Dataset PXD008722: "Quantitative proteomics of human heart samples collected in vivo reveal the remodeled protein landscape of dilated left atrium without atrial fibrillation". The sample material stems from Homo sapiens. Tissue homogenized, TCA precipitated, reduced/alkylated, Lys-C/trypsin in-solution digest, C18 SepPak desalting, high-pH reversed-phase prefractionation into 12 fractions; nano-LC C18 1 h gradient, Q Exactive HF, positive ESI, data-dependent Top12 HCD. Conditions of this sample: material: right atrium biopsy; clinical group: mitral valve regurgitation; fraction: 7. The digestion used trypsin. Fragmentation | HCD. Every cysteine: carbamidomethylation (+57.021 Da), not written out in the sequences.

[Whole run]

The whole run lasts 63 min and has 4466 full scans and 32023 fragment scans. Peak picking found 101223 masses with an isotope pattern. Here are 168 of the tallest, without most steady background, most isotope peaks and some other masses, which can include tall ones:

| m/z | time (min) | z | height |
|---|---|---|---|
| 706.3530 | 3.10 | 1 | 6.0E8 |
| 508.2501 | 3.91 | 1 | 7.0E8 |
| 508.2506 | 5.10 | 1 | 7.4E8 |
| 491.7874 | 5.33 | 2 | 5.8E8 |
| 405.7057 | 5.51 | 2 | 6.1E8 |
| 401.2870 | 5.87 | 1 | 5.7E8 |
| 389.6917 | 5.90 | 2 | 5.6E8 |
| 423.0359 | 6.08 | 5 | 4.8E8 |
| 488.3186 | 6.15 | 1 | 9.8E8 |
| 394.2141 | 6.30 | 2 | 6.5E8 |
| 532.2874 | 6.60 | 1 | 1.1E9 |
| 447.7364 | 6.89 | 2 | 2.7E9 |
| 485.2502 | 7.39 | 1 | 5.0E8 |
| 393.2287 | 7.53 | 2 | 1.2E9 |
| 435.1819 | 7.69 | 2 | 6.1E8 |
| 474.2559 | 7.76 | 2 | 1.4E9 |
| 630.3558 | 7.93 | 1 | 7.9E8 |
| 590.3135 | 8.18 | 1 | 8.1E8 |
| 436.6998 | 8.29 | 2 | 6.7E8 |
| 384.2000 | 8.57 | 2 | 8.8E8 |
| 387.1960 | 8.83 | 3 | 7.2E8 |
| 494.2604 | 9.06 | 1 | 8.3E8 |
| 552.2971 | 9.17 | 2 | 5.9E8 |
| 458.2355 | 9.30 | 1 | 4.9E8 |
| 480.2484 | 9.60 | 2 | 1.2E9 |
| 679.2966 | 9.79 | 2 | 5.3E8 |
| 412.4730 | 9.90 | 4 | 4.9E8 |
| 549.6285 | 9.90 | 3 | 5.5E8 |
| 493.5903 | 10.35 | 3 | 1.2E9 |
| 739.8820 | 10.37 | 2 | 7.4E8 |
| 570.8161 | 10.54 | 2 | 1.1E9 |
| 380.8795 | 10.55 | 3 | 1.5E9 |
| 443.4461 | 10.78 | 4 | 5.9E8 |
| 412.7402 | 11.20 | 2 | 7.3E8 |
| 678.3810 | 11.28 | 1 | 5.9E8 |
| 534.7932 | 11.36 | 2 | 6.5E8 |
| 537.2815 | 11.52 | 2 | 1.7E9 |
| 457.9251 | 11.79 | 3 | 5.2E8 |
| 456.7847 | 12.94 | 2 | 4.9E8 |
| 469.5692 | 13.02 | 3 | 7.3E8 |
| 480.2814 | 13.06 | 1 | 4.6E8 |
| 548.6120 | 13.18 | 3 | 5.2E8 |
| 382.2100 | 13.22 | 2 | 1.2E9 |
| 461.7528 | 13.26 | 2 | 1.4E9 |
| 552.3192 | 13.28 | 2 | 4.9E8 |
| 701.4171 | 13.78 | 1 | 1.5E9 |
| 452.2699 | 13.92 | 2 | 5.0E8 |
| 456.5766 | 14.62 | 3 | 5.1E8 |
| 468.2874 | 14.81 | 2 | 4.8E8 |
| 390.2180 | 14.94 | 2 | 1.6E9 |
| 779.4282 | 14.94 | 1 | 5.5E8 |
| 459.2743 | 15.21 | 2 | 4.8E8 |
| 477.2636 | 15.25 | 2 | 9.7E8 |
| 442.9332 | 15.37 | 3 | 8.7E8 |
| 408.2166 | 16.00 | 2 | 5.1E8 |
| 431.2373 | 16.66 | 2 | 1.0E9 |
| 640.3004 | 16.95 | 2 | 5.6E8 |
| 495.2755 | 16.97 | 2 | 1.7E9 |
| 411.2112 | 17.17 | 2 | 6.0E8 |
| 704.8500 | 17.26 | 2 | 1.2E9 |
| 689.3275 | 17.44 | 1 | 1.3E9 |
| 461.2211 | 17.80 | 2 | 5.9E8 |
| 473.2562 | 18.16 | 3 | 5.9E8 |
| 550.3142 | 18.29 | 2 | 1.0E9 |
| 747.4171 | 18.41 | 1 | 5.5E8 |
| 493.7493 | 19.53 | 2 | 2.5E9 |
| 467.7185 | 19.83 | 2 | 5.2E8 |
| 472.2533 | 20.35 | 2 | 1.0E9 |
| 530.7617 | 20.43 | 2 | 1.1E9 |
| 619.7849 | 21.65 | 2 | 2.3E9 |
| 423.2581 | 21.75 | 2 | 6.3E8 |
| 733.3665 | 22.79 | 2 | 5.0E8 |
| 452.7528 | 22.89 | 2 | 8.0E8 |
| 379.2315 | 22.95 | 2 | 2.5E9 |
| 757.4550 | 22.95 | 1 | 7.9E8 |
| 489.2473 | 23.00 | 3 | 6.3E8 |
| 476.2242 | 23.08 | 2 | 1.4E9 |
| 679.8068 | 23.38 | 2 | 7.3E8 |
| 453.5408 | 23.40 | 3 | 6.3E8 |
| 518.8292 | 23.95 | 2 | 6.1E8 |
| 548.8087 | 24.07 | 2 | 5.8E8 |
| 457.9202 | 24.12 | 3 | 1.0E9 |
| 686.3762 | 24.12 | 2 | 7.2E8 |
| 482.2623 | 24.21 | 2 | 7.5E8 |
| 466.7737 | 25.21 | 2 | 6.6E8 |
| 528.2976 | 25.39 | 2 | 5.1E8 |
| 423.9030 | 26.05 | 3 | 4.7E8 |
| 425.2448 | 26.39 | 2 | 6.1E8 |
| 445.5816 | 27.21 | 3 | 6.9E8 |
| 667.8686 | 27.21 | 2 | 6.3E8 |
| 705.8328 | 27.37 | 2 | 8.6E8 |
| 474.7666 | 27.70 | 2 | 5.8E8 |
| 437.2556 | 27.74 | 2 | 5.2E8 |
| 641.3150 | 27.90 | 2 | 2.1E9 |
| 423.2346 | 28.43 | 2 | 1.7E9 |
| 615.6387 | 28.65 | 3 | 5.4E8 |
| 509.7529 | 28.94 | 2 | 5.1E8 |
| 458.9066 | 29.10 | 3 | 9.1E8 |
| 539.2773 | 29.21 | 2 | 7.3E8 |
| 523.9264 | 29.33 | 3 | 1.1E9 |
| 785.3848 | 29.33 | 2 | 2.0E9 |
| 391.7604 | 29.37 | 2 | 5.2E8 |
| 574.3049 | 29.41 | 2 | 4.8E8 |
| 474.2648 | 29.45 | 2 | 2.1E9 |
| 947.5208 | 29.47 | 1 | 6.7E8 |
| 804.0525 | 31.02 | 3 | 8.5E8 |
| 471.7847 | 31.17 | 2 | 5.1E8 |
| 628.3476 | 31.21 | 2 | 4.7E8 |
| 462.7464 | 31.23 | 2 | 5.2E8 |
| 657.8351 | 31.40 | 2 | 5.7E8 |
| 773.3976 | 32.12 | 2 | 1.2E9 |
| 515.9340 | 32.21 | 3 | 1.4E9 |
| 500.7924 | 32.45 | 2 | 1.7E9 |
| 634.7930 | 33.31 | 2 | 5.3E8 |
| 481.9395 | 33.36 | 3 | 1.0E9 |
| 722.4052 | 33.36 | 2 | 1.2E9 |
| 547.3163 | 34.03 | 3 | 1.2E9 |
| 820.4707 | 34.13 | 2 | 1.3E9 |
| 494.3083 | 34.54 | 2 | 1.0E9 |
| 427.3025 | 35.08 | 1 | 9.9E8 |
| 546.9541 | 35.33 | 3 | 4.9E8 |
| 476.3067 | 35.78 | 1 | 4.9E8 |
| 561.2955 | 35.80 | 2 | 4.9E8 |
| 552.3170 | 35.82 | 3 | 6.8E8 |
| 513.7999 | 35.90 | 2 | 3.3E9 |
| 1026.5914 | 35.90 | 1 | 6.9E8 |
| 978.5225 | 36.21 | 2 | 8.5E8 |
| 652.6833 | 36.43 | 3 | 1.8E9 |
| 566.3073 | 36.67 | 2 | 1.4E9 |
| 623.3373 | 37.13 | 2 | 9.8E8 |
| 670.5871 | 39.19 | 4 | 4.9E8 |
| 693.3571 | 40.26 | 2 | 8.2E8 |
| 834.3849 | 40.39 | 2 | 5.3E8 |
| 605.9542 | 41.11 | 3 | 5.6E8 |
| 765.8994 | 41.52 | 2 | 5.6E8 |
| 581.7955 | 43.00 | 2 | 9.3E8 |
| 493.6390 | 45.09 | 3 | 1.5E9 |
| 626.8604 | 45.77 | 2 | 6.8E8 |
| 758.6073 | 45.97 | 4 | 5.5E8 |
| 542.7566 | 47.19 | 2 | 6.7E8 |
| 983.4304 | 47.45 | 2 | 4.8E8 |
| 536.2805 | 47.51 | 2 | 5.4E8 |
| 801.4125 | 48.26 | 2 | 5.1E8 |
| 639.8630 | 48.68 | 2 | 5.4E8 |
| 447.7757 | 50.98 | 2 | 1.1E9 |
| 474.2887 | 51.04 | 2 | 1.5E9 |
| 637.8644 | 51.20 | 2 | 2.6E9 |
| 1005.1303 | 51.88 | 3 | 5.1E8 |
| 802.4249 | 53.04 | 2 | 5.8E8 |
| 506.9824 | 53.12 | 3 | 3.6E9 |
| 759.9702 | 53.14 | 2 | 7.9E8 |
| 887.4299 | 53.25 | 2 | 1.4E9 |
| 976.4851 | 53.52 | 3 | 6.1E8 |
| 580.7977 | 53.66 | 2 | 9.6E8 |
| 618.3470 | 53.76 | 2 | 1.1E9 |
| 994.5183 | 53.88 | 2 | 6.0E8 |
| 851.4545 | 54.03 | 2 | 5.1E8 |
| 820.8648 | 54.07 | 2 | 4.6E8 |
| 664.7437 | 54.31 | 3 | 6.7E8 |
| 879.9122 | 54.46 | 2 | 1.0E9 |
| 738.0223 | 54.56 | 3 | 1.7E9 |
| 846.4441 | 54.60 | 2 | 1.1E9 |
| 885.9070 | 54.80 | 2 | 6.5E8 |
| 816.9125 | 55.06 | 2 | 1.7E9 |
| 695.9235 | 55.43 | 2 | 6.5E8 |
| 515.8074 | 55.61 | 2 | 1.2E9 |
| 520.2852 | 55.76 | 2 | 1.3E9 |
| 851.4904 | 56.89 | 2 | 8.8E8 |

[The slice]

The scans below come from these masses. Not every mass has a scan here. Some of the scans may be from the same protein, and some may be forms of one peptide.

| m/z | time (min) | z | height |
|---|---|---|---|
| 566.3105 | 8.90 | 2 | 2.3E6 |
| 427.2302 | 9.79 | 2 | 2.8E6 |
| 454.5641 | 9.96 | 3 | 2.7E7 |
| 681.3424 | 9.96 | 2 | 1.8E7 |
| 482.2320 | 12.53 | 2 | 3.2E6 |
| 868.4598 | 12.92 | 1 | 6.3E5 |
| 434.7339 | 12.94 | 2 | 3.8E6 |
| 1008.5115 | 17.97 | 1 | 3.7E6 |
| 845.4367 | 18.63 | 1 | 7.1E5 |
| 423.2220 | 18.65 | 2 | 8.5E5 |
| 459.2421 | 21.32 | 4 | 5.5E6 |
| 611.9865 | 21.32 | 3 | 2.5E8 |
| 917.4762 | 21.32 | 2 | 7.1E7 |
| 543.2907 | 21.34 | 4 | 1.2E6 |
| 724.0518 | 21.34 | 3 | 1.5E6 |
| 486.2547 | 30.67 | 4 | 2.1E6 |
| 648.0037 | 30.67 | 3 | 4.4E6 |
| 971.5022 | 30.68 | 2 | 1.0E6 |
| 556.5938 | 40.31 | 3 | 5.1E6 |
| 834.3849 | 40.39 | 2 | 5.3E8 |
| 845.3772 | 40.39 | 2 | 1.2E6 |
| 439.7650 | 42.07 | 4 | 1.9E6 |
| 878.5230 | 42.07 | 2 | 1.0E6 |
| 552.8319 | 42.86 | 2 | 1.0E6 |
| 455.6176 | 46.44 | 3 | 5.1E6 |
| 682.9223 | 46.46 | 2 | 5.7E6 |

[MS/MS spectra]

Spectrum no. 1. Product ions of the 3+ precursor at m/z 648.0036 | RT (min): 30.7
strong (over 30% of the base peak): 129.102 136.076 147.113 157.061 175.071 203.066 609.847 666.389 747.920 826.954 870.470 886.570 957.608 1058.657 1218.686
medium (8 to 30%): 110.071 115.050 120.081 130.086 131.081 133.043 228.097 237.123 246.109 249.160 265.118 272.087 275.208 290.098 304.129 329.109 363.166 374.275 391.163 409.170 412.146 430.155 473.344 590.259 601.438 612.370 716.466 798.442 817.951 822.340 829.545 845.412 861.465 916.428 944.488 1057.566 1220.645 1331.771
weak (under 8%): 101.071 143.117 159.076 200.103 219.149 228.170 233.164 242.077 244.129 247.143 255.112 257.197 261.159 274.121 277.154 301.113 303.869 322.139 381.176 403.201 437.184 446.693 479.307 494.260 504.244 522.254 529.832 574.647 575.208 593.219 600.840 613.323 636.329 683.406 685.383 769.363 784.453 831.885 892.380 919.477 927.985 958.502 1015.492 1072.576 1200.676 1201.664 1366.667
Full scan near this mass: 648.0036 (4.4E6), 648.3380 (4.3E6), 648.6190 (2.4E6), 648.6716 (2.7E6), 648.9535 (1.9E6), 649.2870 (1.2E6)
First choice: SDSGTYICTAGIDKVVKK
Assignment confidence: 0.99
Source protein: Platelet endothelial cell adhesion molecule (PECAM1, P16284)
Peaks accounted for: [(129.10, "y1-H2O"), (130.09, "y1-NH3"), (131.08, "internal GT-CO"), (133.04, "immonium C(cam)"), (136.08, "immonium Y"), (147.11, "y1"), (159.08, "internal GT"), (175.07, "a2"), (203.07, "b2"), (228.10, "internal SGT-H2O"), (228.17, "internal KV"), (237.12, "internal TY-CO"), (244.13, "internal DK"), (246.11, "internal SGT"), (249.16, "internal YI-CO"), (257.20, "y2-H2O"), (265.12, "internal TY"), (272.09, "b3-H2O"), (274.12, "internal IC"), (275.21, "y2"), (277.15, "internal YI"), (290.10, "b3"), (304.13, "internal GTY-H2O"), (322.14, "internal GTY"), (329.11, "b4-H2O"), (374.28, "y3"), (409.17, "internal SGTY"), (430.16, "b5-H2O"), (437.18, "internal YIC"), (473.34, "y4"), (479.31, "y9^2"), (529.83, "y10^2"), (593.22, "b6-H2O"), (600.84, "y11-H2O^2"), (601.44, "y5"), (609.85, "y11^2"), (666.39, "y12^2"), (716.47, "y6"), (747.92, "y13^2"), (798.44, "y14^2"), (817.95, "y15-H2O^2"), (826.95, "y15^2"), (829.55, "y7"), (861.47, "y16-H2O^2"), (870.47, "y16^2"), (886.57, "y8"), (919.48, "y17-NH3^2"), (927.99, "y17^2"), (957.61, "y9"), (1058.66, "y10"), (1200.68, "y11-H2O"), (1201.66, "y11-NH3"), (1218.69, "y11"), (1331.77, "y12")]

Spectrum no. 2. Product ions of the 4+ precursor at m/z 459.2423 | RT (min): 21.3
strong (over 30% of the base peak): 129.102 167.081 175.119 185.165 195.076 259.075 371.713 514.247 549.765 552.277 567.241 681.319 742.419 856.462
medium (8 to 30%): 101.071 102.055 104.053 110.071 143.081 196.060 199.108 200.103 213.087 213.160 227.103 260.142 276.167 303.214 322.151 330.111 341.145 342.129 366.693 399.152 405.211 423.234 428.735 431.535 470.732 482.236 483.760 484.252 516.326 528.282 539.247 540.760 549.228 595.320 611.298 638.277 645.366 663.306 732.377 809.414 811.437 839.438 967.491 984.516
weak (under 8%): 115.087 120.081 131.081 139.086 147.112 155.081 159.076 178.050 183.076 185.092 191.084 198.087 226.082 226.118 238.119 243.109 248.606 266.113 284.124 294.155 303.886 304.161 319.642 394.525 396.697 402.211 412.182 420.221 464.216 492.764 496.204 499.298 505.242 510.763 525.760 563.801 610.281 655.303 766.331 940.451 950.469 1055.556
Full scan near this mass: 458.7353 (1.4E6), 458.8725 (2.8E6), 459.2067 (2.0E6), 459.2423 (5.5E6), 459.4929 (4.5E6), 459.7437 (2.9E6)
First choice: VIPEDGPAAQNPENVKR
Assignment confidence: 0.99
Source protein: 2-oxoglutarate dehydrogenase complex component E1 (OGDH, Q02218)
Peaks accounted for: [(101.07, "immonium Q"), (102.06, "immonium E"), (175.12, "y1"), (185.17, "a2"), (213.16, "b2"), (226.12, "internal GPA"), (303.21, "y2"), (341.15, "internal NPE"), (342.13, "internal PED"), (371.71, "y6^2"), (399.15, "internal PEDG"), (420.22, "y7-NH3^2"), (428.74, "y7^2"), (482.24, "internal PAAQN"), (483.76, "y8-H2O^2"), (484.25, "y8-NH3^2"), (492.76, "y8^2"), (496.20, "internal PEDGP"), (499.30, "y4-NH3"), (516.33, "y4"), (528.28, "y9^2"), (563.80, "y10^2"), (567.24, "internal PEDGPA"), (611.30, "b6"), (645.37, "y5"), (742.42, "y6"), (839.44, "y7-NH3"), (856.46, "y7"), (967.49, "y8-NH3"), (984.52, "y8"), (1055.56, "y9")]
Apparently also in the isolation window: EM[Oxidation]ASMKEEFTR (3+), giving y2 276.17, y3 423.23, y4 552.28, y5 681.32, y6 809.41, y7 940.45

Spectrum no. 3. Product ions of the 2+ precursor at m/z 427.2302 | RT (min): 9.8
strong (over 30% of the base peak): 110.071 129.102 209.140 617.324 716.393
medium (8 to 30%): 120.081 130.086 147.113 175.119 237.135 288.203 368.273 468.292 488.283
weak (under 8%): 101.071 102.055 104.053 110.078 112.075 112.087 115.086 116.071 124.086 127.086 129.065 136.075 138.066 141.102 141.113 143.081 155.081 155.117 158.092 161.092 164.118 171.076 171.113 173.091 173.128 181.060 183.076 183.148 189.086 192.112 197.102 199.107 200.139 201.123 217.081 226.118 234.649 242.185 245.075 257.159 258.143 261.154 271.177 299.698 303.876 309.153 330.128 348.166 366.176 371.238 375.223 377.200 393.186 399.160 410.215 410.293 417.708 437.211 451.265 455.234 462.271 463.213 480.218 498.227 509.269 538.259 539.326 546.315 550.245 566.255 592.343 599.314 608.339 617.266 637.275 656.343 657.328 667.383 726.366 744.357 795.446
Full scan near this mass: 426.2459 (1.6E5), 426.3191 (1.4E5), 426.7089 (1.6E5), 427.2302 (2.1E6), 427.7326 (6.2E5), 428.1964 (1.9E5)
First choice: HVEAELR
Assignment confidence: 0.99
Source protein: Protein phosphatase 1 regulatory subunit 21 (PPP1R21, Q6ZMI0)
Peaks accounted for: [(102.06, "immonium E"), (110.07, "immonium H"), (112.09, "immonium R-NH3"), (158.09, "y1-NH3"), (175.12, "y1"), (209.14, "a2"), (237.14, "b2"), (271.18, "y2-NH3"), (288.20, "y2"), (330.13, "internal EAE"), (348.17, "b3-H2O"), (366.18, "b3"), (437.21, "b4"), (488.28, "y4"), (538.26, "a5"), (566.26, "b5"), (599.31, "y5-H2O"), (617.32, "y5"), (716.39, "y6")]

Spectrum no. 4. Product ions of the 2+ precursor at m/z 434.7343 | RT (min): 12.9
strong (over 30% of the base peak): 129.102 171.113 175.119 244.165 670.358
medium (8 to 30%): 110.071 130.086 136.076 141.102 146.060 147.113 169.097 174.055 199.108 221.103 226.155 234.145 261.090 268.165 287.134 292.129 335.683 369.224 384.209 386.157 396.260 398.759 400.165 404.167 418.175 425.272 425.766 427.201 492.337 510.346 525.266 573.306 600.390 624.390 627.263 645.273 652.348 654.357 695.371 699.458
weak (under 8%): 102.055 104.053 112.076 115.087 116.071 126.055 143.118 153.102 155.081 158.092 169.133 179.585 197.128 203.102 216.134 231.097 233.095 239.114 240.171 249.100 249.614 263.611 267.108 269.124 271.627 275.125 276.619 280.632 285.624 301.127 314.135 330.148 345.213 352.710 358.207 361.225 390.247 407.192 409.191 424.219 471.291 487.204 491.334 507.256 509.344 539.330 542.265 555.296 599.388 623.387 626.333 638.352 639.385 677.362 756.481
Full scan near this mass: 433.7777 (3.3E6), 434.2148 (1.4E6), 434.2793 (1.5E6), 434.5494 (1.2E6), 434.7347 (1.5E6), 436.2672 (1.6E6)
First choice: TPPPMTPK
Assignment confidence: 0.99
Source protein: Synaptopodin 2-like protein (SYNPO2L, Q9H987)
Peaks accounted for: [(104.05, "immonium M"), (129.10, "y1-H2O"), (130.09, "y1-NH3"), (147.11, "y1"), (171.11, "a2"), (199.11, "b2"), (226.16, "y2-H2O"), (244.17, "y2"), (268.17, "a3"), (330.15, "internal PMT"), (335.68, "y6^2"), (345.21, "y3"), (384.21, "y7^2"), (427.20, "internal PPMT"), (555.30, "y5-H2O"), (573.31, "y5"), (652.35, "y6-H2O"), (670.36, "y6")]

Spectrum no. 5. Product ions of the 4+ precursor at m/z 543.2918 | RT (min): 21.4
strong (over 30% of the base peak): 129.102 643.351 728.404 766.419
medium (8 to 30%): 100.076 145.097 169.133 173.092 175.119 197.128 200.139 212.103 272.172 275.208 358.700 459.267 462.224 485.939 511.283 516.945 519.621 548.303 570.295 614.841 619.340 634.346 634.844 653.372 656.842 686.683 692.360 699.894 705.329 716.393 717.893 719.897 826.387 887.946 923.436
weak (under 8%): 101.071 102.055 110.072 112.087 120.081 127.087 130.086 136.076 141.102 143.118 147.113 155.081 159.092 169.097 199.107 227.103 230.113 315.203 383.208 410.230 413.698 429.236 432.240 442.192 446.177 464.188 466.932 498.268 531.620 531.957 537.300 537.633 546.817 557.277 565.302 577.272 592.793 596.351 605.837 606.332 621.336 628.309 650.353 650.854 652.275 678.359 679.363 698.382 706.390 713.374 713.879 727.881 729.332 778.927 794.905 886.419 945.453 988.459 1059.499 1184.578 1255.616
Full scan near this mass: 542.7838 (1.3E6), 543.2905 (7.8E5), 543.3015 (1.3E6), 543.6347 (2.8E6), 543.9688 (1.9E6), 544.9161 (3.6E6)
First choice: AKPVWYAGRDPAAAPATGN[Deamidated]KK
Assignment confidence: 0.95
Source protein: 2-oxoglutarate dehydrogenase complex component E1 (OGDH, Q02218)
Peaks accounted for: [(112.09, "immonium R-NH3"), (129.10, "y1-H2O"), (130.09, "y1-NH3"), (136.08, "immonium Y"), (147.11, "y1"), (159.09, "immonium W"), (200.14, "b2"), (275.21, "y2"), (358.70, "y7^2"), (548.30, "y5"), (619.34, "y6"), (656.84, "b12^2"), (692.36, "b13^2"), (698.38, "y7-H2O"), (713.37, "y15^2"), (713.88, "y15^2 isotope"), (716.39, "y7"), (727.88, "b14^2"), (794.91, "y16^2"), (887.95, "y17^2")]

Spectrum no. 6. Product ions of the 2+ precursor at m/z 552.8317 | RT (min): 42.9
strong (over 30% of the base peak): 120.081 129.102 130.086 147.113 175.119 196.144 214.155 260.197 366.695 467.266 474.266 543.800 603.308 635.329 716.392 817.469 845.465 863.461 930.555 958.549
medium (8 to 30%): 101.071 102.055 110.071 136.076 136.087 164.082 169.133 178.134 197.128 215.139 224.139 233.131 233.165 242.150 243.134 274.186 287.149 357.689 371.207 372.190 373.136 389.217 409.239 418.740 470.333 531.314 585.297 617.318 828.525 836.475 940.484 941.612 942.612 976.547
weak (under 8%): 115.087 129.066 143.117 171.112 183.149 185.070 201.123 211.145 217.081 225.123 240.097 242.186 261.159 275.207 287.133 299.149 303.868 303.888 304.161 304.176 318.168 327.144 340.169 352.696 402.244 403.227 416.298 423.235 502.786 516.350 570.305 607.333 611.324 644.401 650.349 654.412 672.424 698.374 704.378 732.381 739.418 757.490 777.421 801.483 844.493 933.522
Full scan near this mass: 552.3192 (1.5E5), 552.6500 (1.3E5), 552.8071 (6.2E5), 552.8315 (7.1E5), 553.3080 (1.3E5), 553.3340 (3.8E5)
First choice: FRFPSPILK
Assignment confidence: 0.99
Source protein: Retinoblastoma-binding protein 5 (RBBP5, Q15291)
Peaks accounted for: [(120.08, "immonium F"), (129.10, "y1-H2O"), (130.09, "y1-NH3"), (147.11, "y1"), (242.19, "y2-H2O"), (260.20, "y2"), (287.15, "b2-NH3"), (304.18, "b2"), (318.17, "b5^2"), (357.69, "b6-H2O^2"), (366.70, "b6^2"), (423.24, "b7^2"), (470.33, "y4"), (607.33, "a5"), (617.32, "b5-H2O"), (635.33, "b5"), (654.41, "y6"), (732.38, "b6"), (801.48, "y7"), (817.47, "a7"), (845.47, "b7"), (930.56, "a8"), (958.55, "b8")]

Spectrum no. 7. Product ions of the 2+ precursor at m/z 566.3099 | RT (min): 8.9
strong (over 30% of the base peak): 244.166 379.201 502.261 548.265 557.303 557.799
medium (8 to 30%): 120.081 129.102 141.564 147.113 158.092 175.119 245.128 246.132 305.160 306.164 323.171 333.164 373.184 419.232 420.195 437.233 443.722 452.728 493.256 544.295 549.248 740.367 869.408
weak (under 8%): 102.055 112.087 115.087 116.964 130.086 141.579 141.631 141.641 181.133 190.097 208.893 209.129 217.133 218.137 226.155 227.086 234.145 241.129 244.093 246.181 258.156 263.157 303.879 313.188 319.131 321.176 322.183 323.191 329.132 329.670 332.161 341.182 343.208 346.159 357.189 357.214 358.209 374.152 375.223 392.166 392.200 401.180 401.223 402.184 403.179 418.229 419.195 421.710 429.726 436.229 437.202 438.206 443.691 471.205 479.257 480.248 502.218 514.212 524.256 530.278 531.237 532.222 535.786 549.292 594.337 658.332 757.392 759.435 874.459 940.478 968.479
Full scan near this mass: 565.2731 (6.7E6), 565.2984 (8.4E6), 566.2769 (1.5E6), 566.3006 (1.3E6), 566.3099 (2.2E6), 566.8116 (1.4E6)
First choice: TRDRLDEVK
Assignment confidence: 0.95
Source protein: Apolipoprotein E (APOE, P02649)
Peaks accounted for: [(102.06, "immonium E"), (112.09, "immonium R-NH3"), (129.10, "y1-H2O"), (130.09, "y1-NH3"), (147.11, "y1"), (241.13, "b2-NH3"), (246.18, "y2"), (258.16, "b2"), (357.21, "y3-H2O"), (373.18, "b3"), (375.22, "y3"), (379.20, "b6^2"), (443.72, "b7^2"), (493.26, "b8^2"), (557.30, "precursor-H2O^2"), (557.80, "precursor-NH3^2"), (740.37, "b6-NH3"), (757.39, "b6"), (759.44, "y6"), (869.41, "b7-NH3"), (874.46, "y7"), (968.48, "b8-NH3")]

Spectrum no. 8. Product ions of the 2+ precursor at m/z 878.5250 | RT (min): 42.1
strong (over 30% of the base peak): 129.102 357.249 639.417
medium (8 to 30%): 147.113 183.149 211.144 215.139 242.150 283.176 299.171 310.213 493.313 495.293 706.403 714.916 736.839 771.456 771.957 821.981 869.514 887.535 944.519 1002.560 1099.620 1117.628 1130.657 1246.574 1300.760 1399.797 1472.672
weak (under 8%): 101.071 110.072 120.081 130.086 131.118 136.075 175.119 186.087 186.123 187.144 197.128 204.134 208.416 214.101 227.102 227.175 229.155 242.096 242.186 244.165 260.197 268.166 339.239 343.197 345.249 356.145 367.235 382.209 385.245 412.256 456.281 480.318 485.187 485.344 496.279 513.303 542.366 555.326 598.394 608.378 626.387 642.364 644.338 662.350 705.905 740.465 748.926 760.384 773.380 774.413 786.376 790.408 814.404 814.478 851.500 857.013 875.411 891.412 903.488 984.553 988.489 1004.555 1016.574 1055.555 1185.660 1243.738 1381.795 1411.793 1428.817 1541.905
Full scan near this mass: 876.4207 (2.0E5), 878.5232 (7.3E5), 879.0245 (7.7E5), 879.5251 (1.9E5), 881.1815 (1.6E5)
First choice: LTIQGLKDFTPGKPLK
Assignment confidence: 0.99
Source protein: Aconitate hydratase, mitochondrial (ACO2, Q99798)
Peaks accounted for: [(101.07, "immonium Q"), (120.08, "immonium F"), (129.10, "y1-H2O"), (130.09, "y1-NH3"), (147.11, "y1"), (183.15, "internal PL-CO"), (186.09, "internal QG"), (186.12, "internal GK"), (187.14, "a2"), (197.13, "b2-H2O"), (211.14, "internal PL"), (215.14, "b2"), (242.15, "internal IQ"), (242.19, "y2-H2O"), (260.20, "y2"), (283.18, "internal PGK"), (299.17, "internal IQG"), (310.21, "b3-H2O"), (339.24, "y3-H2O"), (343.20, "internal TIQ"), (357.25, "y3"), (412.26, "internal IQGL"), (456.28, "b4"), (485.34, "y4"), (493.31, "internal PGKPL"), (495.29, "b5-H2O"), (496.28, "b5-NH3"), (513.30, "b5"), (542.37, "y5"), (598.39, "a6"), (608.38, "b6-H2O"), (626.39, "b6"), (639.42, "y6"), (705.91, "y13-H2O^2"), (706.40, "y13-NH3^2"), (714.92, "y13^2"), (740.47, "y7"), (748.93, "b14^2"), (771.46, "y14^2"), (771.96, "y14^2 isotope"), (821.98, "y15^2"), (851.50, "b8-H2O"), (869.51, "b8"), (887.54, "y8"), (984.55, "y9-H2O"), (1002.56, "y9"), (1016.57, "b9"), (1099.62, "b10-H2O"), (1117.63, "b10"), (1130.66, "y10"), (1243.74, "y11"), (1300.76, "y12"), (1381.80, "b13-H2O"), (1399.80, "b13"), (1411.79, "y13-NH3"), (1428.82, "y13"), (1541.91, "y14")]

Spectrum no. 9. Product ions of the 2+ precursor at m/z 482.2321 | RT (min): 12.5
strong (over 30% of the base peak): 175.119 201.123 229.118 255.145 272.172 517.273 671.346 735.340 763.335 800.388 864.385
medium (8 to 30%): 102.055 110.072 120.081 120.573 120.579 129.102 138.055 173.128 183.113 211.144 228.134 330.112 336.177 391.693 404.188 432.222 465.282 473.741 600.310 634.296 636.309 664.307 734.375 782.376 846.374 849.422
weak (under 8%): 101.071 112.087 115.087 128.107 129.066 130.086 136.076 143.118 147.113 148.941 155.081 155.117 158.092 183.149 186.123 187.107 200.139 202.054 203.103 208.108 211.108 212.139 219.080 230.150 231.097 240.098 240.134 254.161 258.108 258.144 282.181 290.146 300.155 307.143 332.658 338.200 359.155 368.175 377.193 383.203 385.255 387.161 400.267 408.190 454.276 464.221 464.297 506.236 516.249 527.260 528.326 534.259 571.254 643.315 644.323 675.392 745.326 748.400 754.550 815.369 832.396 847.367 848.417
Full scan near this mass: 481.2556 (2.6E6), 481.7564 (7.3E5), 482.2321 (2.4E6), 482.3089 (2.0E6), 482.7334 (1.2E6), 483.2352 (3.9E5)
First choice: VEAM[Oxidation]LNDR
Assignment confidence: 0.99
Source protein: Amyloid beta precursor like protein 2 (APLP2, Q06481) (or a close relative)
Peaks accounted for: [(102.06, "immonium E"), (112.09, "immonium R-NH3"), (158.09, "y1-NH3"), (175.12, "y1"), (201.12, "a2"), (211.11, "b2-H2O"), (229.12, "b2"), (290.15, "y2"), (300.16, "b3"), (332.66, "y5^2"), (336.18, "y6-CH4SO^2"), (368.18, "y6^2"), (387.16, "y3-NH3"), (404.19, "y3"), (517.27, "y4"), (600.31, "y5-CH4SO"), (664.31, "y5"), (671.35, "y6-CH4SO"), (735.34, "y6"), (800.39, "y7-CH4SO"), (846.37, "y7-H2O"), (847.37, "y7-NH3"), (864.39, "y7")]

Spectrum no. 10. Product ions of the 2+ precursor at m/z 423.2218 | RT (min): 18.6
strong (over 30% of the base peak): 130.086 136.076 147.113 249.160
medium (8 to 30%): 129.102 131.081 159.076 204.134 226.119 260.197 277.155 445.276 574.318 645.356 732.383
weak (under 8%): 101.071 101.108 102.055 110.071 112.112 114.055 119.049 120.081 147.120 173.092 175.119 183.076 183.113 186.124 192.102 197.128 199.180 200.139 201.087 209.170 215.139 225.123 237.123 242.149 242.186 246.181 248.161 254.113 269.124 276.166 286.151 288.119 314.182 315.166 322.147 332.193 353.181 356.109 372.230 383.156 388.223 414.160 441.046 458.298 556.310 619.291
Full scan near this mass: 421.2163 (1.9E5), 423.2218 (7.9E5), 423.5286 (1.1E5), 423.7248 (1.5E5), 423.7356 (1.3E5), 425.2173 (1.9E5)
First choice: [Acetyl]-ASAELQGK
Assignment confidence: 0.99
Source protein: Protein phosphatase 1 regulatory subunit 21 (PPP1R21, Q6ZMI0)
Peaks accounted for: [(101.07, "immonium Q"), (101.11, "immonium K"), (102.06, "immonium E"), (114.06, "b1"), (129.10, "y1-H2O"), (130.09, "y1-NH3"), (131.08, "internal SA-CO"), (147.11, "y1"), (159.08, "internal SA"), (173.09, "a2"), (183.08, "b2-H2O"), (186.12, "y2-H2O"), (201.09, "b2"), (204.13, "y2"), (242.15, "internal LQ"), (254.11, "b3-H2O"), (288.12, "internal SAE"), (314.18, "y3-H2O"), (315.17, "y3-NH3"), (332.19, "y3"), (383.16, "b4-H2O"), (445.28, "y4"), (556.31, "y5-H2O"), (574.32, "y5"), (645.36, "y6"), (732.38, "y7")]

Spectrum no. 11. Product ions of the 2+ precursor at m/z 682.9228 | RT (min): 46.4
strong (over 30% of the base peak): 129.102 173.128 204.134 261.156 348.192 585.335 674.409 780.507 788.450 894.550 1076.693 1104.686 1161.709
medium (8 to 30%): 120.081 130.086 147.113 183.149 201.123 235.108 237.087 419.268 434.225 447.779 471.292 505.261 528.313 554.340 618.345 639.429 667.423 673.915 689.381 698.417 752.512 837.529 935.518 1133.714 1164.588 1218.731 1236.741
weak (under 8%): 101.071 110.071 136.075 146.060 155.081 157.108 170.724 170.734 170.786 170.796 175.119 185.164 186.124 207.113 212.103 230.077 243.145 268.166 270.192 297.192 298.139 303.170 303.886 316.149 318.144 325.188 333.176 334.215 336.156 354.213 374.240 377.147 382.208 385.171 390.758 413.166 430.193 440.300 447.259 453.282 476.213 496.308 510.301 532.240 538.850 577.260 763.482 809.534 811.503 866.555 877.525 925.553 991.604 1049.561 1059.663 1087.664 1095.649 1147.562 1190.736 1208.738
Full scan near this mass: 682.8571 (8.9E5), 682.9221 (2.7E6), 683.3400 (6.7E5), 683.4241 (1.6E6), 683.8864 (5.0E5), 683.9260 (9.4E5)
First choice: RLGINLLGGPLGGK
Assignment confidence: 0.99
Source protein: Serine/threonine-protein kinase Nek9 (NEK9, Q8TD19)
Peaks accounted for: [(129.10, "y1-H2O"), (130.09, "y1-NH3"), (147.11, "y1"), (155.08, "internal GP"), (186.12, "y2-H2O"), (204.13, "y2"), (212.10, "internal GGP"), (243.15, "y3-H2O"), (261.16, "y3"), (268.17, "internal GPL"), (270.19, "b2"), (325.19, "internal LGGP"), (374.24, "y4"), (390.76, "b7^2"), (419.27, "b8^2"), (440.30, "b4"), (447.78, "b9^2"), (471.29, "y5"), (496.31, "b10^2"), (528.31, "y6"), (554.34, "b5"), (585.34, "y7"), (639.43, "a6"), (667.42, "b6"), (673.92, "precursor-H2O^2"), (674.41, "precursor-NH3^2"), (698.42, "y8"), (752.51, "a7"), (763.48, "b7-NH3"), (780.51, "b7"), (809.53, "a8"), (811.50, "y9"), (837.53, "b8"), (866.56, "a9"), (877.53, "b9-NH3"), (894.55, "b9"), (925.55, "y10"), (991.60, "b10"), (1076.69, "a11"), (1087.66, "b11-NH3"), (1095.65, "y12"), (1104.69, "b11"), (1133.71, "a12"), (1161.71, "b12"), (1190.74, "a13"), (1208.74, "y13"), (1218.73, "b13")]
Apparently also in the isolation window: TVDNFVALATGEK (2+), giving b2 201.12, b3 316.15, y3 333.18, b4 430.19, y4 434.23, y5 505.26, b5 577.26, y6 618.35, y7 689.38, y8 788.45, y9 935.52, y10 1049.56, y11 1164.59

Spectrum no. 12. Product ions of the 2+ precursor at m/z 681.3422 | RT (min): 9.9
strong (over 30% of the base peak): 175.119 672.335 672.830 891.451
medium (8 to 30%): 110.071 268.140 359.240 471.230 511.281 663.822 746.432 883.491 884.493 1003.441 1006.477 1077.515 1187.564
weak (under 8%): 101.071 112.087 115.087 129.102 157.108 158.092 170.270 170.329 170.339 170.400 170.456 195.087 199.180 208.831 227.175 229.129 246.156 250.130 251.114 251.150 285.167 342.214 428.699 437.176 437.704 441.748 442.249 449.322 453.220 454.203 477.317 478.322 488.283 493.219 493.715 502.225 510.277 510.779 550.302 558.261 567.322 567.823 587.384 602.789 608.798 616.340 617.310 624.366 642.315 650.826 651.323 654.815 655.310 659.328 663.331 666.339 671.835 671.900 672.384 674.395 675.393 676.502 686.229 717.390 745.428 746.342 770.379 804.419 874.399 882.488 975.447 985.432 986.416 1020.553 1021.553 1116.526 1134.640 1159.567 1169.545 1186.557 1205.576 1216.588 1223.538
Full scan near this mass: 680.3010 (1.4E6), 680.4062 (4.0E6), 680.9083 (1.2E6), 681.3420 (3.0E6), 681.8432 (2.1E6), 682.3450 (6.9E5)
First choice: QRADSSTQELAR
Assignment confidence: 0.99
Source protein: Synaptopodin 2-like protein (SYNPO2L, Q9H987)
Peaks accounted for: [(101.07, "a1"), (112.09, "immonium R-NH3"), (157.11, "y1-H2O"), (158.09, "y1-NH3"), (175.12, "y1"), (229.13, "y2-NH3"), (246.16, "y2"), (268.14, "b2-NH3"), (285.17, "b2"), (342.21, "y3-NH3"), (359.24, "y3"), (428.70, "b8-H2O^2"), (437.70, "b8^2"), (453.22, "b4-H2O"), (454.20, "b4-NH3"), (471.23, "b4"), (488.28, "y4"), (493.22, "b9-H2O^2"), (493.72, "b9-NH3^2"), (502.23, "b9^2"), (558.26, "b5"), (608.80, "y11-NH3^2"), (616.34, "y5"), (617.31, "y11^2"), (672.34, "precursor-H2O^2"), (672.83, "precursor-NH3^2"), (717.39, "y6"), (746.34, "b7"), (804.42, "y7"), (874.40, "b8"), (891.45, "y8"), (975.45, "a9"), (985.43, "b9-H2O"), (986.42, "b9-NH3"), (1003.44, "b9"), (1006.48, "y9"), (1077.52, "y10"), (1116.53, "b10"), (1159.57, "a11"), (1169.55, "b11-H2O"), (1187.56, "b11"), (1216.59, "y11-NH3")]

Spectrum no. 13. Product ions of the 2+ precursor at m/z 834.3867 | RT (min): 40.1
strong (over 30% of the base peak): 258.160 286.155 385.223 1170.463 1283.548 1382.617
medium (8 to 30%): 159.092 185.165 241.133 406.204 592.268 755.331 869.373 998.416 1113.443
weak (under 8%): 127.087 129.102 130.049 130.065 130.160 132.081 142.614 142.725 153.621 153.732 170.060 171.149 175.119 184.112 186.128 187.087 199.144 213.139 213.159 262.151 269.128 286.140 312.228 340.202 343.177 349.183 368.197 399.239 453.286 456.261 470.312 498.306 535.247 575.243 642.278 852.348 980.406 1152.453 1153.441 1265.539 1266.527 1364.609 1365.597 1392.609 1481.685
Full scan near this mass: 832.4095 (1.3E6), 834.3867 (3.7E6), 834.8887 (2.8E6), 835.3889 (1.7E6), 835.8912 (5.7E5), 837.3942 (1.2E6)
First choice: WVVIGDENYGEGSSR
Assignment confidence: 0.99
Source protein: Aconitate hydratase, mitochondrial (ACO2, Q99798)
Peaks accounted for: [(159.09, "immonium W"), (171.15, "internal VV-CO"), (175.12, "y1"), (185.17, "internal VI-CO"), (199.14, "internal VV"), (213.16, "internal VI"), (258.16, "a2"), (262.15, "y2"), (286.14, "internal IGD"), (286.16, "b2"), (312.23, "internal VVI"), (349.18, "y3"), (385.22, "b3"), (406.20, "y4"), (470.31, "a4"), (498.31, "b4"), (535.25, "y5"), (575.24, "y6-NH3"), (592.27, "y6"), (642.28, "y12^2"), (755.33, "y7"), (852.35, "y8-NH3"), (869.37, "y8"), (980.41, "y9-H2O"), (998.42, "y9"), (1113.44, "y10"), (1152.45, "y11-H2O"), (1153.44, "y11-NH3"), (1170.46, "y11"), (1265.54, "y12-H2O"), (1266.53, "y12-NH3"), (1283.55, "y12"), (1364.61, "y13-H2O"), (1365.60, "y13-NH3"), (1382.62, "y13"), (1481.69, "y14")]

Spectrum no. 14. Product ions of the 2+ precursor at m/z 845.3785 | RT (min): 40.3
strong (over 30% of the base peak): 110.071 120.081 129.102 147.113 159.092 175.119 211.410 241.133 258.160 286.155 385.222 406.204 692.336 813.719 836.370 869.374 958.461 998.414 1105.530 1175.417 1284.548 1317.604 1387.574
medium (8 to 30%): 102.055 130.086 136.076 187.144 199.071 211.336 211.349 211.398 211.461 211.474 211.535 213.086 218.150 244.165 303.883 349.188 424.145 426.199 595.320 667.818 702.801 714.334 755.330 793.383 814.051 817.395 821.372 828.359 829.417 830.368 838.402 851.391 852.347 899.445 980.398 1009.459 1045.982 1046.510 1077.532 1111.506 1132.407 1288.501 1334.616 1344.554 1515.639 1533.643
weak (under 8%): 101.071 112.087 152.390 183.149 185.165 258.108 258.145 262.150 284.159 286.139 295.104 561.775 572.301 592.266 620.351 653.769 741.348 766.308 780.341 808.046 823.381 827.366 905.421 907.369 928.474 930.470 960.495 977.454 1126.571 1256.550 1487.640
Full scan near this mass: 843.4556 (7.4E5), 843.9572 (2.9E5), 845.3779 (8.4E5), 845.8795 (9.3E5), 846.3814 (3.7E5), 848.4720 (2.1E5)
Compared with scan 13, the neutral mass is about 21.98 Da heavier. Recurring here: that scan's b3, y1, y2, y4, y6, y7, y8 and y9.
First choice: WVVIGDENYGEGSSR with a sodium ion in place of a proton (+21.982 Da) (unlocalised)
Assignment confidence: 0.90
Source protein: Aconitate hydratase, mitochondrial (ACO2, Q99798)
Peaks accounted for: [(102.06, "immonium E"), (112.09, "immonium R-NH3"), (136.08, "immonium Y"), (159.09, "immonium W"), (175.12, "y1"), (258.16, "a2"), (262.15, "y2"), (286.16, "b2"), (385.22, "b3"), (406.20, "y4"), (592.27, "y6"), (692.34, "b6"), (702.80, "y13^2"), (755.33, "y7"), (793.38, "a7"), (821.37, "b7"), (836.37, "precursor-H2O^2"), (852.35, "y8-NH3"), (869.37, "y8"), (980.40, "y9-H2O"), (998.41, "y9"), (1175.42, "y11-NH3"), (1256.55, "a11"), (1284.55, "b11"), (1288.50, "y12-NH3"), (1387.57, "y13-NH3"), (1487.64, "a14"), (1515.64, "b14")]

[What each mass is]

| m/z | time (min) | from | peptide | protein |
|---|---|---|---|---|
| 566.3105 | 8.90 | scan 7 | TRDRLDEVK | APOE |
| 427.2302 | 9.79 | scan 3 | HVEAELR | PPP1R21 |
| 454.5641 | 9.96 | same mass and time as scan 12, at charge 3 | QRADSSTQELAR | SYNPO2L |
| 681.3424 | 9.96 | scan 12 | QRADSSTQELAR | SYNPO2L |
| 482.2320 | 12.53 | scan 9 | VEAM[Oxidation]LNDR | APLP2 (or a close relative) |
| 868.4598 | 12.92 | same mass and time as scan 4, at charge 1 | TPPPMTPK | SYNPO2L |
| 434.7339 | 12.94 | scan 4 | TPPPMTPK | SYNPO2L |
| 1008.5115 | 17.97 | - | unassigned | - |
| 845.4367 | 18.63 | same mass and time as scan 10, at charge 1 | [Acetyl]-ASAELQGK | PPP1R21 |
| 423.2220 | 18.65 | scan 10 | [Acetyl]-ASAELQGK | PPP1R21 |
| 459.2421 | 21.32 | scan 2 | VIPEDGPAAQNPENVKR | OGDH |
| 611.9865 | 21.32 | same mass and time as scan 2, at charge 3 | VIPEDGPAAQNPENVKR | OGDH |
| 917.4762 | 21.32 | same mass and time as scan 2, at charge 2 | VIPEDGPAAQNPENVKR | OGDH |
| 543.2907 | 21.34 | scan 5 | AKPVWYAGRDPAAAPATGN[Deamidated]KK | OGDH |
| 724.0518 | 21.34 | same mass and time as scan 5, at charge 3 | AKPVWYAGRDPAAAPATGN[Deamidated]KK | OGDH |
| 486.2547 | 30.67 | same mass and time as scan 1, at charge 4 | SDSGTYICTAGIDKVVKK | PECAM1 |
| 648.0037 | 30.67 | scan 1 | SDSGTYICTAGIDKVVKK | PECAM1 |
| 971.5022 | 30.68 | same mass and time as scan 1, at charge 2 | SDSGTYICTAGIDKVVKK | PECAM1 |
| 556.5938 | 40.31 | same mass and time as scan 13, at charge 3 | WVVIGDENYGEGSSR | ACO2 |
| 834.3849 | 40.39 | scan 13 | WVVIGDENYGEGSSR | ACO2 |
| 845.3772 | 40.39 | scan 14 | WVVIGDENYGEGSSR with a sodium ion in place of a proton (+21.982 Da); the site is not settled | ACO2 |
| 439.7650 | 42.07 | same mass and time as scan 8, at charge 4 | LTIQGLKDFTPGKPLK | ACO2 |
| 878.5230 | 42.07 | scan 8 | LTIQGLKDFTPGKPLK | ACO2 |
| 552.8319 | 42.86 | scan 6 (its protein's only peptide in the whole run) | FRFPSPILK | RBBP5 (rests on one peptide) |
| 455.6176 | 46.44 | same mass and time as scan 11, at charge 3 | RLGINLLGGPLGGK | NEK9 |
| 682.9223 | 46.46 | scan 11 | RLGINLLGGPLGGK | NEK9 |

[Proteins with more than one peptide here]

- Scans 2 and 5: 2 peptides of 2-oxoglutarate dehydrogenase complex component E1 (OGDH, Q02218). These scans cover residues 884-900 and 980-1000 of its 1023 residues.
- Scans 3 and 10: 2 peptides of Protein phosphatase 1 regulatory subunit 21 (PPP1R21, Q6ZMI0). These scans cover residues 2-9 and 135-141 of its 780 residues.
- Scans 4 and 12: 2 peptides of Synaptopodin 2-like protein (SYNPO2L, Q9H987). These scans cover residues 396-407 and 713-720 of its 977 residues.
- Scans 8, 13 and 14: 2 peptides of Aconitate hydratase, mitochondrial (ACO2, Q99798). These scans cover residues 657-671 and 724-739 of its 780 residues.